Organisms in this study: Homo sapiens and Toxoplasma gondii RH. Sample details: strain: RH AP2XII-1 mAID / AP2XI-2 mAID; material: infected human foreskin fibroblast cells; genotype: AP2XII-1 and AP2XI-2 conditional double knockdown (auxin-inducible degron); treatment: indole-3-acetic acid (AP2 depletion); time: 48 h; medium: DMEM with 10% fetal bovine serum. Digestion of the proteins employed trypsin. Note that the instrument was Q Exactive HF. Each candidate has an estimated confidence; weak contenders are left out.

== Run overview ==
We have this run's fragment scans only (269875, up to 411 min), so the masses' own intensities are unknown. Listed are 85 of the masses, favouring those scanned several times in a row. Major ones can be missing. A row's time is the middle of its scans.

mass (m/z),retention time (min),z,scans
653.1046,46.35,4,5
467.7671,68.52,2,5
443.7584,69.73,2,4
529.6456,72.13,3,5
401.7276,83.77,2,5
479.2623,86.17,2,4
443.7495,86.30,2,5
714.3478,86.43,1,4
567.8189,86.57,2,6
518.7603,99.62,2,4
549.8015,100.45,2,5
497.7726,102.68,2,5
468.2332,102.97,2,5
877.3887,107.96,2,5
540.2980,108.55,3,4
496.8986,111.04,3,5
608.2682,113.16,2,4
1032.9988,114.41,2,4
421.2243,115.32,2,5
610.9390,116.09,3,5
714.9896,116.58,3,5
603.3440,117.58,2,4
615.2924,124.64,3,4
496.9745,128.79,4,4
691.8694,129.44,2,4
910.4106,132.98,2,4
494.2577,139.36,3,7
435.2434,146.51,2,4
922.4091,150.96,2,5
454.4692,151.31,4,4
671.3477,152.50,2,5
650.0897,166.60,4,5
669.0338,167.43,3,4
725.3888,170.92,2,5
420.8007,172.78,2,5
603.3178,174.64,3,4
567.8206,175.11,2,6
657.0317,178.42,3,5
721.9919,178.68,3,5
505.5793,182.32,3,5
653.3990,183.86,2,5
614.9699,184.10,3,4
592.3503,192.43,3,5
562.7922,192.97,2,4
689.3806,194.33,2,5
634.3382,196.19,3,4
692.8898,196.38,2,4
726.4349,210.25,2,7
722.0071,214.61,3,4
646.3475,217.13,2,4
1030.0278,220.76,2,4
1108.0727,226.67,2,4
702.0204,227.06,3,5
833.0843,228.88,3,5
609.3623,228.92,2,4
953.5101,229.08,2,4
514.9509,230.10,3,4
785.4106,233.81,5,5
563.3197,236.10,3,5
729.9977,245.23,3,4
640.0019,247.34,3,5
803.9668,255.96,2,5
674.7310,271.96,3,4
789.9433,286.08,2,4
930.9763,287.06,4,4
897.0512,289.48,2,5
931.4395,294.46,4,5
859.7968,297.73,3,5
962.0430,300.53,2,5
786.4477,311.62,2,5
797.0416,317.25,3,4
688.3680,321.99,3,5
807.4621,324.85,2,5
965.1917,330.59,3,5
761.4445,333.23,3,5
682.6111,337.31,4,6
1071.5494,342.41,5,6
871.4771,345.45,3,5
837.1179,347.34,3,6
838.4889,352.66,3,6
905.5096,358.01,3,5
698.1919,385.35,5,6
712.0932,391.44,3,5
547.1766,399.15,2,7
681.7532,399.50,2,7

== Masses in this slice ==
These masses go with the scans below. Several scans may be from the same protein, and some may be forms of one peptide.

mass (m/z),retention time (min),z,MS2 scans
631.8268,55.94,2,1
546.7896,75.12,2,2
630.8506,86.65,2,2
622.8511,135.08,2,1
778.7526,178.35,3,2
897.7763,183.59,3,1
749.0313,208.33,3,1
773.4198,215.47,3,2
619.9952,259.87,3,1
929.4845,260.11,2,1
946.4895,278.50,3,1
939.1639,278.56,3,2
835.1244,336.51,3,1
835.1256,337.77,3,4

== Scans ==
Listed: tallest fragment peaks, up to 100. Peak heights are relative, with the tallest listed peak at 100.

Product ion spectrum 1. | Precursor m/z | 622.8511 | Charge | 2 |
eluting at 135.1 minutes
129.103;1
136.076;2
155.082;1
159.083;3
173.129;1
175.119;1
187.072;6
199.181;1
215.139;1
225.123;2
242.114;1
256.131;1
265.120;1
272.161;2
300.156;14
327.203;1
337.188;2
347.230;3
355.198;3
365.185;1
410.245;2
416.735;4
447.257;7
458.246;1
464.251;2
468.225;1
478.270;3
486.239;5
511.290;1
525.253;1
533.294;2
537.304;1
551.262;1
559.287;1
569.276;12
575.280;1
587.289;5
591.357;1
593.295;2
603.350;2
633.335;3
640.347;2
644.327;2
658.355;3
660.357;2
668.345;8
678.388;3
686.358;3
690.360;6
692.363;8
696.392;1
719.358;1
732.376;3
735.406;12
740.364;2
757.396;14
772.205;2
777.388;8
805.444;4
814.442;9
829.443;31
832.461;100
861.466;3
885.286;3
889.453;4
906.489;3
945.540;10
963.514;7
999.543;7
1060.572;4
Ion assignments:
- y8+, 832.461
- b3+, 300.156
- y7+, 735.406
- y9+, 945.540
- y8-H2O+, 814.442
- b2+, 187.072
- int PGSLMT, 587.289
- int PGSLM, 486.239
- y8++, 416.735
- y3+, 347.230
- int IPGS, 355.198
- y4+, 478.270
- y6+, 678.388
- a3+, 272.161
- int PGS, 242.114
- y5+, 591.357
- y1-H2O+, 129.103
- int PG, 155.082
Leading candidate: GEIIPGSLMTVK - 99%
From: aconitate hydratase (BN1205_067770, B9Q836, Toxoplasma gondii)

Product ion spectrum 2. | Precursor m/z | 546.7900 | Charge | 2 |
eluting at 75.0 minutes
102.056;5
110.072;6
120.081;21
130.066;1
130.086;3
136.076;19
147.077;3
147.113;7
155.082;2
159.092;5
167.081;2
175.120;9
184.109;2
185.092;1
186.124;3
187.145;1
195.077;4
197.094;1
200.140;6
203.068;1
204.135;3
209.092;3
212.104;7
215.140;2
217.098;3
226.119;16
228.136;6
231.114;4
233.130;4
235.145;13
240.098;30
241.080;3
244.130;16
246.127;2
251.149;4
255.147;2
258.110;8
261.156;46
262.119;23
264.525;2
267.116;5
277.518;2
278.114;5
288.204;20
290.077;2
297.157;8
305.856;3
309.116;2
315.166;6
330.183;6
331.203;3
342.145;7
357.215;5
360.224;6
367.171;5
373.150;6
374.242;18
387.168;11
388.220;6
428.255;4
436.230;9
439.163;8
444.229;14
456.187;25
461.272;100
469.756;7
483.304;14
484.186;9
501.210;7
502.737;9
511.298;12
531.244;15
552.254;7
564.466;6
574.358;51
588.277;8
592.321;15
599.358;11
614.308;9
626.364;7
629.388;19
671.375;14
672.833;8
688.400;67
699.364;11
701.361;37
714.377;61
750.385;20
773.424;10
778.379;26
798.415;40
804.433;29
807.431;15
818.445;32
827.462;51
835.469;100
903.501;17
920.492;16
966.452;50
Ion assignments:
- y7+, 835.469
- y4+, 461.272
- y6+, 688.400
- y5+, 574.358
- y2+, 261.156
- y7-NH3+, 818.445
- b2-H2O+, 240.098
- imm F, 120.081
- y3+, 374.242
- y2-NH3+, 244.130
- y6-NH3+, 671.375
- b3-H2O+, 387.168
- b2+, 258.110
- int NIS-H2O, 297.157
- y1+, 147.113
- b4-H2O+, 501.210
- int NIS, 315.166
- y3-NH3+, 357.215
- a1+, 102.056
- y1-NH3+, 130.086
- b2-NH3+, 241.080
Leading candidate: EQFNISLNK - 99%
From: aconitate hydratase (BN1205_067770, B9Q836, Toxoplasma gondii)

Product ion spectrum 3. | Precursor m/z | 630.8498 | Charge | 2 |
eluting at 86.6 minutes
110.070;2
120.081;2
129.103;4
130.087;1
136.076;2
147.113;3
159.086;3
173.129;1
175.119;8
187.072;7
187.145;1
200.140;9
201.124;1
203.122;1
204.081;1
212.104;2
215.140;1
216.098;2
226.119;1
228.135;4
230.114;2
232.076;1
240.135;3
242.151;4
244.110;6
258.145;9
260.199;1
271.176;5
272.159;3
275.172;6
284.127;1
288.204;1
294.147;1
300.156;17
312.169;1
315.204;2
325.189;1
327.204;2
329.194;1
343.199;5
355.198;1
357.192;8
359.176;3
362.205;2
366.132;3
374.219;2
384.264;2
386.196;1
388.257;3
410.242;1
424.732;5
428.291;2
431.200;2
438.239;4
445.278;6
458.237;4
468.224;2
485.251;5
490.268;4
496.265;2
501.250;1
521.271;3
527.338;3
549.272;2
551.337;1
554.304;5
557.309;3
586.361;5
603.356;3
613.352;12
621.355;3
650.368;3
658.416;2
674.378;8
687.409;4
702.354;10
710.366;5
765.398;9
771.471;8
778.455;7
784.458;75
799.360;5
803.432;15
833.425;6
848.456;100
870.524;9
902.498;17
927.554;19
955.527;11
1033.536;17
Relative to scan 1, the neutral mass is about 16.00 Da heavier. Shared peaks include scan 1's b2+ and b3+. Shifted by that mass, divided by the ion's charge: that scan's y8+ to 848.456, y8++ to 424.732.
Ion assignments:
- y8+, 848.456
- y8-CH4SO+, 784.458
- b3+, 300.156
- int GSL, 258.145
- b2+, 187.072
- y8++, 424.732
- y1-H2O+, 129.103
- y7-CH4SO+, 687.409
- a3+, 272.159
- y1+, 147.113
- int GSL-H2O, 240.135
- int IPGS, 355.198
- y1-NH3+, 130.087
Leading candidate: GEIIPGSLM[Oxidation]TVK - 85%
From: aconitate hydratase (BN1205_067770, B9Q836, Toxoplasma gondii)
Probably co-isolated: NIMVEALQQSK (2+), giving b2+ 228.135, b3+ 359.176, y3+ 362.205, y7+ 803.432, y8+ 902.498, y9+ 1033.536

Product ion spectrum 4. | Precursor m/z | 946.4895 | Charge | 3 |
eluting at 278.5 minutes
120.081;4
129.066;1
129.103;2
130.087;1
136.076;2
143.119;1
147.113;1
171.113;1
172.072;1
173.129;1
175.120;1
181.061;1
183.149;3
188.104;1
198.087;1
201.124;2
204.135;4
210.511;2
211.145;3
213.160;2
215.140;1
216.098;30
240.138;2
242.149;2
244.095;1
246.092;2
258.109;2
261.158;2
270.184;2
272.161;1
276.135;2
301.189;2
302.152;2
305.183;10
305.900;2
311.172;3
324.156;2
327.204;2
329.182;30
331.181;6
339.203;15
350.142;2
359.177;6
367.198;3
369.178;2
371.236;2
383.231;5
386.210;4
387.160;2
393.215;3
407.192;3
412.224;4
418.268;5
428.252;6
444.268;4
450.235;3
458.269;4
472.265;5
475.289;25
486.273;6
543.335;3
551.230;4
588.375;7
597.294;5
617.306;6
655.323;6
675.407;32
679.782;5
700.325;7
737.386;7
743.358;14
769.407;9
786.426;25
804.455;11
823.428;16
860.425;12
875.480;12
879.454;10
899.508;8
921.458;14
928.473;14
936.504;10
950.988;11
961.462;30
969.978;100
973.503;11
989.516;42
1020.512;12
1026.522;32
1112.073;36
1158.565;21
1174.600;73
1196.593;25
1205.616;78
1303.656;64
Ion assignments:
- y18++, 969.978
- y23++, 1205.616
- y12+, 1174.600
- y10+, 989.516
- y19++, 1026.522
- y7+, 675.407
- b3+, 329.182
- b2+, 216.098
- y18-NH3++, 961.462
- y23-H2O++, 1196.593
- b8+, 786.426
- y5+, 475.289
- int PLQ, 339.203
- y17++, 921.458
- y9+, 875.480
- y8+, 804.455
- y3+, 305.183
- b9+, 899.508
- y6+, 588.375
- int PLQF, 486.273
- int GMGI, 359.177
- b7-H2O+, 655.323
- b4+, 428.252
- y4+, 418.268
- imm F, 120.081
- y2+, 204.135
- y5-NH3+, 458.269
- b3-H2O+, 311.172
- int LP-CO, 183.149
- int LP, 211.145
- y1-H2O+, 129.103
- int QF, 276.135
- int GMG, 246.092
- a3+, 301.189
- int LQ, 242.149
- int LV, 213.160
- y4-NH3++, 201.124
- int NLV, 327.204
- int LVG, 270.184
- int GI-CO, 143.119
- y1-NH3+, 130.087
- int GLT, 272.161
- b2-H2O+, 198.087
- a2+, 188.104
- int LT, 215.140
- y1+, 147.113
- int GI, 171.113
Leading candidate: TNLVGMGILPLQFQEGQNAESLGLTGK with a sodium ion in place of a proton (+21.982 Da) (unlocalised) - 90%
From: aconitate hydratase (BN1205_067770, B9Q836, Toxoplasma gondii)

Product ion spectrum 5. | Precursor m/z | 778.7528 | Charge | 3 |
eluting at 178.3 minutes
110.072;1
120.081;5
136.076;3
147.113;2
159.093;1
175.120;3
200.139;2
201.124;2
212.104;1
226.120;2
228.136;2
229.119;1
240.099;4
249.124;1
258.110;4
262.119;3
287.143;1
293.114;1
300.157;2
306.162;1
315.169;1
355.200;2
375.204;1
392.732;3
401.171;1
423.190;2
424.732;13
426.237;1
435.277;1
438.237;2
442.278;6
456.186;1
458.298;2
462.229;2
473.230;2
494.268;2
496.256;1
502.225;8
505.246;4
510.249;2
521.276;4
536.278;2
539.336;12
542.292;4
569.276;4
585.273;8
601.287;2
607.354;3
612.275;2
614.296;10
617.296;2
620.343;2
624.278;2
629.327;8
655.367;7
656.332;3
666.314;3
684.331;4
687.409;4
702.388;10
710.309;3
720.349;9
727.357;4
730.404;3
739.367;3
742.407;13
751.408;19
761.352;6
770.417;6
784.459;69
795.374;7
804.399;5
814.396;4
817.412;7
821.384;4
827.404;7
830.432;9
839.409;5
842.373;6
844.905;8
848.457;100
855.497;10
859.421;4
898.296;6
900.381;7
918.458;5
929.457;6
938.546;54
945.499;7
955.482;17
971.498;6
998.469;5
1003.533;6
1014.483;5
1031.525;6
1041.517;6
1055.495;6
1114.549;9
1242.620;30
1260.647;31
Compared with scan 3, this peptide measures about 1073.55 Da heavier. Shared peaks include that scan's y1+, y8+ and y8++. Moved by the same mass: that scan's b2+ to 1260.647 (b11+ here).
Ion assignments:
- y8+, 848.457
- y8-CH4SO+, 784.459
- b11+, 1260.647
- b11-H2O+, 1242.620
- y7+, 751.408
- y8++, 424.732
- b5-H2O+, 614.296
- b10-NH3+, 1114.549
- b8-NH3+, 929.457
- imm F, 120.081
- y7-CH4SO+, 687.409
- b2+, 258.110
- b2-H2O+, 240.099
- y5+, 607.354
- y8-CH4SO++, 392.732
- y4+, 494.268
- int GEI, 300.157
- int IPGS, 355.200
- y1+, 147.113
- int FNI, 375.204
- int NIS, 315.169
Leading candidate: EQFNISLNKGEIIPGSLM[Oxidation]TVK - 90%
From: aconitate hydratase (BN1205_067770, B9Q836, Toxoplasma gondii)

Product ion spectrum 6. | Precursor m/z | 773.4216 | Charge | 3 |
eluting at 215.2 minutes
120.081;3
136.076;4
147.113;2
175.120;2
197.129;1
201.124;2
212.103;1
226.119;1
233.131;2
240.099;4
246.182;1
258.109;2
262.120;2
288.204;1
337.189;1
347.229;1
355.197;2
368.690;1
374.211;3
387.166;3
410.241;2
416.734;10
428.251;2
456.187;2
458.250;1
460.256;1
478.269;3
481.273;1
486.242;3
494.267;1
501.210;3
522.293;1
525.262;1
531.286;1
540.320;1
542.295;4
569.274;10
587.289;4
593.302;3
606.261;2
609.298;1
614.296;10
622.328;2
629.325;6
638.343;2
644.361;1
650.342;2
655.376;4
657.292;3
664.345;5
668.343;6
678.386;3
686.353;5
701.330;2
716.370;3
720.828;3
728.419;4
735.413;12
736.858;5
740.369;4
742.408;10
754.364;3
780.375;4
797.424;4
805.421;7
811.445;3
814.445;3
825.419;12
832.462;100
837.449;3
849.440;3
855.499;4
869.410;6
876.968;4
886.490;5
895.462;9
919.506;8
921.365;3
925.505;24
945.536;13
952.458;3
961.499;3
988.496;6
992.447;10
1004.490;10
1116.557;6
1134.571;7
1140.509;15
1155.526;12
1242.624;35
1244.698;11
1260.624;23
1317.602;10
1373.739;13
Relative to scan 5, the neutral mass is about 15.99 Da lighter. Shared peaks include that scan's b2+, b11+ and y1+. Shifted by that mass, divided by the ion's charge: scan 5's y4+ to 478.269, y7+ to 735.413, y8+ to 832.462, y8++ to 416.734.
Ion assignments:
- y8+, 832.462
- b11-H2O+, 1242.624
- b11+, 1260.624
- y9+, 945.536
- y7+, 735.413
- y12+, 1244.698
- y8++, 416.734
- b5-H2O+, 614.296
- b2-H2O+, 240.099
- int PGSLMT, 587.289
- y8-H2O+, 814.445
- int PGSLM, 486.242
- b4-H2O+, 501.210
- y6+, 678.386
- b3-H2O+, 387.166
- imm F, 120.081
- y4+, 478.269
- b2+, 258.109
- int FN, 262.120
- b6-H2O+, 701.330
- int IPGS, 355.197
- int NISL, 428.251
- y1+, 147.113
- int IS, 201.124
- y3+, 347.229
- y2+, 246.182
- y4-H2O+, 460.256
Leading candidate: EQFNISLNKGEIIPGSLMTVK - 99%
From: aconitate hydratase (BN1205_067770, B9Q836, Toxoplasma gondii)

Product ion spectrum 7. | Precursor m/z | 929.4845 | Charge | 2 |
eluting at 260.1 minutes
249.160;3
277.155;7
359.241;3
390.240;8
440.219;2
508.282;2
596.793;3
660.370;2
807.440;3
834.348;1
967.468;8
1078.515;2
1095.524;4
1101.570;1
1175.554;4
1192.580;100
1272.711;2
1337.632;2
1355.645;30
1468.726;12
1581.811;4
Ion assignments:
- y10+, 1192.580
- y11+, 1355.645
- y12+, 1468.726
- b3+, 390.240
- y8+, 967.468
- b2+, 277.155
- y9+, 1095.524
- y13+, 1581.811
- y10-NH3+, 1175.554
- y7+, 807.440
- y3+, 359.241
- y10++, 596.793
- a2+, 249.160
- y11-H2O+, 1337.632
- y6+, 660.370
Leading candidate: LYLLYPQC[Carbamidomethyl]FSVDLAR - 99%
From: Eukaryotic translation initiation factor 3 subunit K (BN1205_072805, A0A125YTI3, Toxoplasma gondii)

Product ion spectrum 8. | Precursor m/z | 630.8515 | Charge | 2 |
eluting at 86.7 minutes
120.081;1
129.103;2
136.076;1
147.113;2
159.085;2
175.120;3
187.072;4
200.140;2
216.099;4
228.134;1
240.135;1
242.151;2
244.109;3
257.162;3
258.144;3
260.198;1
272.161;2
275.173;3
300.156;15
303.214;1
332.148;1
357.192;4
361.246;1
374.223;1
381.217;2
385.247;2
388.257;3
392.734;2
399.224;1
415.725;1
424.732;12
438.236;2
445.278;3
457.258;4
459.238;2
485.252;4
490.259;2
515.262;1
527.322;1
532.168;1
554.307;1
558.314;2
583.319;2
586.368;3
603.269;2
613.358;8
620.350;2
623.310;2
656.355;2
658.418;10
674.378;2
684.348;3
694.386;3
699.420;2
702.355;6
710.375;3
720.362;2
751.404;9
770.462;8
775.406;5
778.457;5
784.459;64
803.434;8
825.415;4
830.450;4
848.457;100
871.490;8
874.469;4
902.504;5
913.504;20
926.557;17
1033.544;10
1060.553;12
Same precursor as scan 3 and at about the same time. Shared peaks include that scan's b2+, b3+, y1+, y8+ and y8++.
Ion assignments:
- y8+, 848.457
- y8-CH4SO+, 784.459
- b3+, 300.156
- y8++, 424.732
- y7+, 751.404
- y8-H2O+, 830.450
- b2+, 187.072
- int GSL, 258.144
- y6+, 694.386
- a3+, 272.161
- y1-H2O+, 129.103
- y1+, 147.113
- y8-CH4SO++, 392.734
- int GSL-H2O, 240.135
- y8-H2O++, 415.725
Leading candidate: GEIIPGSLM[Oxidation]TVK - 95%
From: aconitate hydratase (BN1205_067770, B9Q836, Toxoplasma gondii)

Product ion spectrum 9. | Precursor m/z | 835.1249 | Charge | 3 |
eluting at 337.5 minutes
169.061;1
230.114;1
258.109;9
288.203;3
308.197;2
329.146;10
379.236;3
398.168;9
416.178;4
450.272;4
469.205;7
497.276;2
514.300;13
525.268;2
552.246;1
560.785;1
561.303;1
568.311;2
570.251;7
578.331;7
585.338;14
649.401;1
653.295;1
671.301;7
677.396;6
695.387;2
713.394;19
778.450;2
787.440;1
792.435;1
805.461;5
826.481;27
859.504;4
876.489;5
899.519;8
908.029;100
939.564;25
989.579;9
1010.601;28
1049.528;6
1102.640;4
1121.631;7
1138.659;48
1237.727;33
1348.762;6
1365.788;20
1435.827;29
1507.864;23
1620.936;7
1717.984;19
Ion assignments:
- y17++, 908.029
- y10+, 1138.659
- y11+, 1237.727
- y9+, 1010.601
- y7+, 826.481
- y8+, 939.564
- y14+, 1507.864
- y12+, 1365.788
- y6+, 713.394
- y5+, 585.338
- y4+, 514.300
- b4+, 329.146
- b5-H2O+, 398.168
- b3+, 258.109
- y17-NH3++, 899.519
- b6-H2O+, 469.205
- y10-NH3+, 1121.631
- y15+, 1620.936
- b8-H2O+, 671.301
- int PPLAAQ, 578.331
- b7-H2O+, 570.251
- b12-H2O+, 1049.528
- y12-NH3+, 1348.762
- b5+, 416.178
- y16++, 859.504
- int PPLAA, 450.272
- int PPLA, 379.236
- y2+, 288.203
- y6-H2O+, 695.387
- y4-NH3+, 497.276
- y5-NH3+, 568.311
- int PPL, 308.197
- b2-H2O+, 169.061
- a3+, 230.114
Leading candidate: [Acetyl]-SGAASATTPPLAAQVQALLQAPELR - 99%
From: Eukaryotic translation initiation factor 3 subunit K (BN1205_072805, A0A125YTI3, Toxoplasma gondii)

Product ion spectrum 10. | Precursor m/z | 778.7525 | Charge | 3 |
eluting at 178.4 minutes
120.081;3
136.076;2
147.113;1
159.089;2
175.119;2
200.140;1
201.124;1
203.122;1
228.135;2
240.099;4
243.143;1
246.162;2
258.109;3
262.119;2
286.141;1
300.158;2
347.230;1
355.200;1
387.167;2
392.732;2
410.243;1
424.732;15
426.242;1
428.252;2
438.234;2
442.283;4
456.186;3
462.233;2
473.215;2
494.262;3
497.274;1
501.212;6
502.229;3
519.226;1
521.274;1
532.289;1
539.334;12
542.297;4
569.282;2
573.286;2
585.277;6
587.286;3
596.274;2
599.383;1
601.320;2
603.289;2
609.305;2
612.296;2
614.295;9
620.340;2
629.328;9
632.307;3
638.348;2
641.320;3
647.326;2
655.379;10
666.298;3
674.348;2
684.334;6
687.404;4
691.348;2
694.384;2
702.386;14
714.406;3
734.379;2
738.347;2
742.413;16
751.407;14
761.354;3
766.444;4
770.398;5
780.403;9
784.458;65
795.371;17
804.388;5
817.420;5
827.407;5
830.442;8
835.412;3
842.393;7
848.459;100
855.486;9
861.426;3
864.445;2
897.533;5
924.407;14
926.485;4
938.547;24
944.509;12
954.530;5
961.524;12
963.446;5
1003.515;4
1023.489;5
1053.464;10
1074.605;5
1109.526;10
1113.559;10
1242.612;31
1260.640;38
Same precursor as scan 5 and at about the same time. The peaks in common include that scan's b2+, b11+, y1+, y4+, y7+, y8+ and y8++.
Ion assignments:
- y8+, 848.459
- y8-CH4SO+, 784.458
- b11+, 1260.640
- b11-H2O+, 1242.612
- y8++, 424.732
- y7+, 751.407
- y9-NH3+, 944.509
- b10-H2O+, 1113.559
- b5-H2O+, 614.295
- y8-H2O+, 830.442
- b4-H2O+, 501.212
- b2-H2O+, 240.099
- y7-CH4SO+, 687.404
- y4+, 494.262
- imm F, 120.081
- b2+, 258.109
- b5+, 632.307
- int FN, 262.119
- b16++, 864.445
- y6+, 694.384
- int FNIS, 462.233
- int GEI, 300.158
- y8-CH4SO++, 392.732
- y7-NH3+, 734.379
- int NISL, 428.252
- b3-H2O+, 387.167
- int NI, 228.135
- b4+, 519.226
- int NI-CO, 200.140
- int IS, 201.124
- y1+, 147.113
- int IPGS, 355.200
- y3+, 347.230
Leading candidate: EQFNISLNKGEIIPGSLM[Oxidation]TVK - 99%
From: aconitate hydratase (BN1205_067770, B9Q836, Toxoplasma gondii)

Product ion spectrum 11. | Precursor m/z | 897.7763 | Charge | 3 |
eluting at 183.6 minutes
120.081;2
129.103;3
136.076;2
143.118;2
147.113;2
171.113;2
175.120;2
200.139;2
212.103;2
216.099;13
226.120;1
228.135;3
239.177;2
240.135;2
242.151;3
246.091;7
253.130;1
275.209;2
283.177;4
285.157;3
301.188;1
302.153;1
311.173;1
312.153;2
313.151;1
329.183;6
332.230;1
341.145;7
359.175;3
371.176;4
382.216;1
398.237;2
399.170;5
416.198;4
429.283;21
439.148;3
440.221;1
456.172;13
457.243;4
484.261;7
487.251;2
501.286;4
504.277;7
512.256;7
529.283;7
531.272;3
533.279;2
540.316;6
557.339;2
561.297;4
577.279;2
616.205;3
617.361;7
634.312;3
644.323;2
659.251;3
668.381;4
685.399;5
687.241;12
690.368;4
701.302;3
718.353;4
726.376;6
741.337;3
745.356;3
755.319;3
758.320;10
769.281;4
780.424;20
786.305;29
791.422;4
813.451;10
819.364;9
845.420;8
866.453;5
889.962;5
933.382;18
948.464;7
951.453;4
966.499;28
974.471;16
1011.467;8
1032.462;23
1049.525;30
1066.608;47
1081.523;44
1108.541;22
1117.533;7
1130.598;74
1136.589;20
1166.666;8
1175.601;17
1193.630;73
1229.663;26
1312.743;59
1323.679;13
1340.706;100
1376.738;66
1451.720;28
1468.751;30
Ion assignments:
- y10+, 1130.598
- y12+, 1376.738
- y12-CH4SO+, 1312.743
- y10-CH4SO+, 1066.608
- y19++, 1081.523
- y19-CH4SO++, 1049.525
- y11+, 1229.663
- y4+, 429.283
- int PNED, 456.172
- int PNEDC[Carbamidomethyl]A, 687.241
- y7+, 813.451
- y15-NH3++, 845.420
- b5+, 529.283
- int PNE, 341.145
- b5-NH3+, 512.256
- y5-NH3+, 540.316
- y6+, 685.399
- b4-NH3+, 399.170
- a5+, 501.286
- b4+, 416.198
- y6-NH3+, 668.381
- int PGK, 283.177
- int PNEDC[Carbamidomethyl], 616.205
- int IMN, 359.175
- y1-H2O+, 129.103
- a2+, 143.118
- y5+, 557.339
- y2+, 275.209
- imm F, 120.081
- b2+, 171.113
- y1+, 147.113
- b3+, 302.153
- y3+, 332.230
Leading candidate: GIMNLPNEDC[Carbamidomethyl]AVFVGM[Oxidation]LQQQPGKK selected as M+1 - 99%
From: Eukaryotic translation initiation factor 3 subunit K (BN1205_072805, A0A125YTI3, Toxoplasma gondii)

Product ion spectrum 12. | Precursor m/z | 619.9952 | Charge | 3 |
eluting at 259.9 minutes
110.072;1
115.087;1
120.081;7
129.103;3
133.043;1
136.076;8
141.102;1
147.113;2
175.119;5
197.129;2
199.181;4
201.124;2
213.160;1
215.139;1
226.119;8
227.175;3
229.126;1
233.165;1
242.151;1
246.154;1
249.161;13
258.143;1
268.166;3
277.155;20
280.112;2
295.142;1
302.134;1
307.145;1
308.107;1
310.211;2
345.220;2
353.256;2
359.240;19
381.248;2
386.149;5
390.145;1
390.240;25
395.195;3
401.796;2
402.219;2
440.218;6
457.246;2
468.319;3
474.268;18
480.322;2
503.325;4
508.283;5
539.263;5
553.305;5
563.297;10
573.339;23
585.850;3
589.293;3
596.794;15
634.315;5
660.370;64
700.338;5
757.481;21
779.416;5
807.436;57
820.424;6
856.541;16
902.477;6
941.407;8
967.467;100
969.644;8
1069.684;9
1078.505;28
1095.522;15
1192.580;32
The same neutral mass as scan 7, in a different charge state and at about the same time. Shared peaks include scan 7's b3+, y3+, y6+, y7+, y8+, y9+, y10+ and y10++.
Ion assignments:
- y8+, 967.467
- y6+, 660.370
- y7+, 807.436
- y10+, 1192.580
- y9-NH3+, 1078.505
- b3+, 390.240
- y5+, 573.339
- b2+, 277.155
- y3+, 359.240
- y4+, 474.268
- y9+, 1095.522
- y10++, 596.794
- a2+, 249.161
- int PQ, 226.119
- imm Y, 136.076
- imm F, 120.081
- int PQC[Carbamidomethyl], 386.149
- y1+, 175.119
- int YLLY, 553.305
- y9-H2O++, 539.263
- b4+, 503.325
- int LL-CO, 199.181
- int LL, 227.175
- y4-NH3+, 457.246
- int C[Carbamidomethyl]F-CO, 280.112
- y2+, 246.154
- int SVD, 302.134
- imm C(cam), 133.043
- int C[Carbamidomethyl]F, 308.107
Leading candidate: LYLLYPQC[Carbamidomethyl]FSVDLAR - 99%
From: Eukaryotic translation initiation factor 3 subunit K (BN1205_072805, A0A125YTI3, Toxoplasma gondii)

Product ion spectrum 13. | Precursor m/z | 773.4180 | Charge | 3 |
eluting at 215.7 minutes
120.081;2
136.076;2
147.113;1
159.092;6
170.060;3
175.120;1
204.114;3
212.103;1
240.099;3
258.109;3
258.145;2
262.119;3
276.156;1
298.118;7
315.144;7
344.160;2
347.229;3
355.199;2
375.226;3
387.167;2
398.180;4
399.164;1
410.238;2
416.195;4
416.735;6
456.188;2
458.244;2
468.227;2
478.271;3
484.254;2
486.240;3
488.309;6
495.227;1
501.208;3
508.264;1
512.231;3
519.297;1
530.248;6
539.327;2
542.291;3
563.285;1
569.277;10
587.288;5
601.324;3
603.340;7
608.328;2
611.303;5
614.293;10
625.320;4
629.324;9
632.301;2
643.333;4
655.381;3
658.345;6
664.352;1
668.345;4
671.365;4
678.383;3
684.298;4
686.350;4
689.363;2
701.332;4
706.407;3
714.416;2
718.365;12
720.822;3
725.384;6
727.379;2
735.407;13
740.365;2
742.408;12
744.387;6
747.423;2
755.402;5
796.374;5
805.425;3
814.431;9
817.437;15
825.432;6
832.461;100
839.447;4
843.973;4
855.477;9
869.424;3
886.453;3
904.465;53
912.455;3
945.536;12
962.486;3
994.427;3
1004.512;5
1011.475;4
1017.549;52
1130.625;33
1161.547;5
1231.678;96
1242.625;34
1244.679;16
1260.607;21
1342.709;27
The same precursor as scan 6. Shared peaks include that scan's y3+, y4+, y6+, y7+, y8+, y8++, y9+ and y12+.
Ion assignments:
- y8+, 832.461
- b11-H2O+, 1242.625
- b11+, 1260.607
- y12+, 1244.679
- y7+, 735.407
- y9+, 945.536
- b5-H2O+, 614.293
- y8++, 416.735
- int PGSLMT, 587.288
- b6-H2O+, 701.332
- y16++, 843.973
- b2-H2O+, 240.099
- int PGSLM, 486.240
- y6+, 678.383
- b4-H2O+, 501.208
- y3+, 347.229
- b2+, 258.109
- y4+, 478.271
- imm F, 120.081
- int IPGS, 355.199
- b5+, 632.301
- b3-H2O+, 387.167
- int GSL, 258.145
- y1+, 147.113
Leading candidate: EQFNISLNKGEIIPGSLMTVK - 99%
From: aconitate hydratase (BN1205_067770, B9Q836, Toxoplasma gondii)
Probably co-isolated: WQTLLSVDDLVEK (2+), giving y2+ 276.156, b2+ 315.144, y3+ 375.226, b3+ 416.195, y4+ 488.309, y6+ 718.365, y8+ 904.465, y9+ 1017.549, y10+ 1130.625, y11+ 1231.678

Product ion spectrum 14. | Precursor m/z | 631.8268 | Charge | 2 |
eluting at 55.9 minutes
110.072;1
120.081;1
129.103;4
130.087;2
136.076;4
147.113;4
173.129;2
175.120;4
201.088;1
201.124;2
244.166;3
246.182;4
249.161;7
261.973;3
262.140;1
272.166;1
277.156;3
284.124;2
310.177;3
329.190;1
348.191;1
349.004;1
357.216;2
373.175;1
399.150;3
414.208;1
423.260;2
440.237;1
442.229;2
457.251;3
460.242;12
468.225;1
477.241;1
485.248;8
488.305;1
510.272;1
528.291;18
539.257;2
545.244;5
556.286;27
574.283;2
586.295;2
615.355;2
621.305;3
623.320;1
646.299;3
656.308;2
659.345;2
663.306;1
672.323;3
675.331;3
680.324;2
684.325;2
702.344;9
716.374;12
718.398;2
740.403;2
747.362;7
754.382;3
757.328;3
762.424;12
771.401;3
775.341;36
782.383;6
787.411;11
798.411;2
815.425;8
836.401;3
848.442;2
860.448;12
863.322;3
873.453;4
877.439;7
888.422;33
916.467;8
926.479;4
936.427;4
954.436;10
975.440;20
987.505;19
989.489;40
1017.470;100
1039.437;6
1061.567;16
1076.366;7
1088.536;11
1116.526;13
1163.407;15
Ion assignments:
- b8+, 1017.470
- b6+, 775.341
- b7+, 888.422
- b9+, 1116.526
- a9+, 1088.536
- y7-H2O+, 815.425
- b4+, 545.244
- y1-H2O+, 129.103
- y1+, 147.113
- y2+, 246.182
- b6-H2O+, 757.328
- b5+, 646.299
- y6+, 718.398
- y1-NH3+, 130.087
- y3-H2O+, 357.216
- y4+, 488.305
Leading candidate: C[Carbamidomethyl]RIDTELEVK - 99%
From: aconitate hydratase (BN1205_067770, B9Q836, Toxoplasma gondii)

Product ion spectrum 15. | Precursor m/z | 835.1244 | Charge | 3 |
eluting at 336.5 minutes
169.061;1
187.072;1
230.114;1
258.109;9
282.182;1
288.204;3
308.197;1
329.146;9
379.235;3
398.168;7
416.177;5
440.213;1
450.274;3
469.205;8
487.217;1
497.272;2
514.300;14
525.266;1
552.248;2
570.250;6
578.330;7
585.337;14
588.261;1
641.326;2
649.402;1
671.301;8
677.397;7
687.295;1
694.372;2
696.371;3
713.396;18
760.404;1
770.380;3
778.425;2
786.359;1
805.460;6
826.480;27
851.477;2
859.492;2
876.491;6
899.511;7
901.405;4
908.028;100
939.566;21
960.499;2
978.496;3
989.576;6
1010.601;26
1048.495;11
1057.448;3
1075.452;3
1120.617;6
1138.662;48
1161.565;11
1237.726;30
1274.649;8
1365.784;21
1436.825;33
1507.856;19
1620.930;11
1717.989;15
The same precursor as scan 9. The peaks in common include that scan's y8+, y9+, y10+, y11+, y12+, y14+, y15+ and y17++.
Ion assignments:
- y17++, 908.028
- y10+, 1138.662
- y13+, 1436.825
- y11+, 1237.726
- y7+, 826.480
- y9+, 1010.601
- y8+, 939.566
- y12+, 1365.784
- y14+, 1507.856
- y6+, 713.396
- y16+, 1717.989
- y5+, 585.337
- y4+, 514.300
- y15+, 1620.930
- b4+, 329.146
- b3+, 258.109
- b6-H2O+, 469.205
- b8-H2O+, 671.301
- b5-H2O+, 398.168
- int PPLAAQ, 578.330
- y17-NH3++, 899.511
- b7-H2O+, 570.250
- b5+, 416.177
- int PPLA, 379.235
- int PPLAA, 450.274
- b11-H2O+, 978.496
- y6-NH3+, 696.371
- y2+, 288.204
- y4-NH3+, 497.272
- b2-H2O+, 169.061
- b9+, 786.359
- int PPL, 308.197
- a3+, 230.114
- int PLA, 282.182
- b6+, 487.217
- b2+, 187.072
- b7+, 588.261
Leading candidate: [Acetyl]-SGAASATTPPLAAQVQALLQAPELR - 99%
From: Eukaryotic translation initiation factor 3 subunit K (BN1205_072805, A0A125YTI3, Toxoplasma gondii)

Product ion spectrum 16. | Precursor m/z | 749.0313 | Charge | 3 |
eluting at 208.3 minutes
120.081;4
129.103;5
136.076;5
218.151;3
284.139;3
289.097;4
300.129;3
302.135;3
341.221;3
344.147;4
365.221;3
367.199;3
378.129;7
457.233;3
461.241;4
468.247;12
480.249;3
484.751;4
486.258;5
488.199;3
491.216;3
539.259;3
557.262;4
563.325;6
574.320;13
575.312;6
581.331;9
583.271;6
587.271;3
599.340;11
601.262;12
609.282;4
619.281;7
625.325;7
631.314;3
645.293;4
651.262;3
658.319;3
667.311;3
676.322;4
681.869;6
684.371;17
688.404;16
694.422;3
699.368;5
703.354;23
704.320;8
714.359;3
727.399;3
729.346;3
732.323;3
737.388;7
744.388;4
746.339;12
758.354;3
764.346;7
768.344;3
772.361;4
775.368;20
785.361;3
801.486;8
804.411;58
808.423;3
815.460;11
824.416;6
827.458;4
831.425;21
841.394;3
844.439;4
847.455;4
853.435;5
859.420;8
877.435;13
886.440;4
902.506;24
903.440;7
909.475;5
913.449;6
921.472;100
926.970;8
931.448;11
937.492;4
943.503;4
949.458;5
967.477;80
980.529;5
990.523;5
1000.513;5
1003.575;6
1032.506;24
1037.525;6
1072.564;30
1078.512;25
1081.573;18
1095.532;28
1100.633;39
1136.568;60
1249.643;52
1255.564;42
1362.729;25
Ion assignments:
- y8+, 967.477
- y7+, 804.411
- y10+, 1255.564
- y9+, 1095.532
- y9-NH3+, 1078.512
- y18-H2O++, 1032.506
- y5+, 574.320
- b8+, 877.435
- b7-H2O+, 746.339
- int PSSLTL, 599.340
- b8-H2O+, 859.420
- b7+, 764.346
- y10-H2O++, 619.281
- int PSSLT, 486.258
- imm Y, 136.076
- b9+, 990.523
- y1-H2O+, 129.103
- y8-H2O+, 949.458
- y11-NH3++, 676.322
- b6-H2O+, 645.293
- y2+, 218.151
- y9-H2O++, 539.259
- int TEEQ, 488.199
Leading candidate: YDPSSLTLLC[Carbamidomethyl]QYTEEQVAK - 99%
From: Eukaryotic translation initiation factor 3 subunit K (BN1205_072805, A0A125YTI3, Toxoplasma gondii)

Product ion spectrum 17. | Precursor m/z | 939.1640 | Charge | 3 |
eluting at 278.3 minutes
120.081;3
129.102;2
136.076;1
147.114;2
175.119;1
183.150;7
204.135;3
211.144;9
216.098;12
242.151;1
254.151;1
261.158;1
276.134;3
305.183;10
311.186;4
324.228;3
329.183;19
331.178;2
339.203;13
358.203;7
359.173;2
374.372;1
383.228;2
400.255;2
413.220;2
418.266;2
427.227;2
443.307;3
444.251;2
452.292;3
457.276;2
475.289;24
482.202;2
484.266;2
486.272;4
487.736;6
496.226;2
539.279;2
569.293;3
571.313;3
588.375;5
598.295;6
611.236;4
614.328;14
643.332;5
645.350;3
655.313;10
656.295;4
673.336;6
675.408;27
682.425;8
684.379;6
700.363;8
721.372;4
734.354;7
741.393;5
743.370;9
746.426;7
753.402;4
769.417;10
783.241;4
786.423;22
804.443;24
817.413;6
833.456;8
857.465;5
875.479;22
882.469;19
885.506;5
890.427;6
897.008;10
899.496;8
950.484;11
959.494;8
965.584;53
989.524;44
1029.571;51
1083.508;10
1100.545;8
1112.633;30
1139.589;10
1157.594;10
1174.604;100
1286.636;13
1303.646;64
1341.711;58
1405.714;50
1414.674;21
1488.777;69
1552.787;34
Against scan 4, this peptide measures about 21.98 Da lighter. The peaks in common include that scan's y4+, y5+, y6+, y7+, y8+, y9+, y10+ and y12+.
Ion assignments:
- y12+, 1174.604
- y13+, 1303.646
- y10+, 989.524
- y7+, 675.408
- y5+, 475.289
- y8+, 804.443
- y9+, 875.479
- b8+, 786.423
- y14-NH3+, 1414.674
- b9-NH3+, 882.469
- b3+, 329.183
- int PLQFQ, 614.328
- int PLQ, 339.203
- y13-NH3+, 1286.636
- b2+, 216.098
- y18-NH3++, 950.484
- y12-NH3+, 1157.594
- b7-H2O+, 655.313
- y3+, 305.183
- int PLQFQE, 743.370
- y11-NH3+, 1100.545
- b9+, 899.496
- b7+, 673.336
- b6-H2O+, 598.295
- y6+, 588.375
- y9-H2O+, 857.465
- y13-H2O++, 643.332
- b7-NH3+, 656.295
- int PLQF, 486.272
- imm F, 120.081
- int QF, 276.134
- y2+, 204.135
- y4+, 418.266
- y4-H2O+, 400.255
- int GMGI, 359.173
- y5-H2O+, 457.276
- y1+, 147.114
- y1-H2O+, 129.102
- int LQ, 242.151
Leading candidate: TNLVGMGILPLQFQEGQNAESLGLTGK - 99%
From: aconitate hydratase (BN1205_067770, B9Q836, Toxoplasma gondii)
Probably co-isolated: LPIFGGDFPVSPM[Oxidation]LTLR (2+), giving y1+ 175.119, b2+ 211.144, b3+ 324.228, b7+ 700.363, y6+ 746.426, y7+ 833.456, y13+ 1405.714, y14+ 1552.787

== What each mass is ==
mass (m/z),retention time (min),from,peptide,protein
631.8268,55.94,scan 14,C[Carbamidomethyl]RIDTELEVK,aconitate hydratase (B9Q836)
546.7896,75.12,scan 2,EQFNISLNK,aconitate hydratase (B9Q836)
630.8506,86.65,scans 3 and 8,GEIIPGSLM[Oxidation]TVK,aconitate hydratase (B9Q836)
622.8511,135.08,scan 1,GEIIPGSLMTVK,aconitate hydratase (B9Q836)
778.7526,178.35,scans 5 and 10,EQFNISLNKGEIIPGSLM[Oxidation]TVK,aconitate hydratase (B9Q836)
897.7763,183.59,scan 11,GIMNLPNEDC[Carbamidomethyl]AVFVGM[Oxidation]LQQQPGKK selected as M+1,Eukaryotic translation initiation factor 3 subunit K (A0A125YTI3)
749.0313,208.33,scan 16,YDPSSLTLLC[Carbamidomethyl]QYTEEQVAK,Eukaryotic translation initiation factor 3 subunit K (A0A125YTI3)
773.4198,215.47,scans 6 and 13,EQFNISLNKGEIIPGSLMTVK,aconitate hydratase (B9Q836)
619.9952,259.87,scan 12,LYLLYPQC[Carbamidomethyl]FSVDLAR,Eukaryotic translation initiation factor 3 subunit K (A0A125YTI3)
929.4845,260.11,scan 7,LYLLYPQC[Carbamidomethyl]FSVDLAR,Eukaryotic translation initiation factor 3 subunit K (A0A125YTI3)
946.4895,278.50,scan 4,"TNLVGMGILPLQFQEGQNAESLGLTGK plus a sodium ion in place of a proton (+21.982 Da), site not determined",aconitate hydratase (B9Q836)
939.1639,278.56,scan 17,TNLVGMGILPLQFQEGQNAESLGLTGK,aconitate hydratase (B9Q836)
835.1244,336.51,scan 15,[Acetyl]-SGAASATTPPLAAQVQALLQAPELR,Eukaryotic translation initiation factor 3 subunit K (A0A125YTI3)
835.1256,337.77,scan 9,[Acetyl]-SGAASATTPPLAAQVQALLQAPELR,Eukaryotic translation initiation factor 3 subunit K (A0A125YTI3)

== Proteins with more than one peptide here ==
- Scans 1, 2, 3, 4, 5, 6, 8, 10, 13, 14 and 17: 5 peptides of aconitate hydratase (BN1205_067770, B9Q836, Toxoplasma gondii). These scans cover residues 965-1012 and 1023-1032 of its 1055 residues.
- Scans 7, 9, 11, 12, 15 and 16: 4 peptides of Eukaryotic translation initiation factor 3 subunit K (BN1205_072805, A0A125YTI3, Toxoplasma gondii). These scans cover residues 2-45, 59-73 and 79-102 of its 269 residues.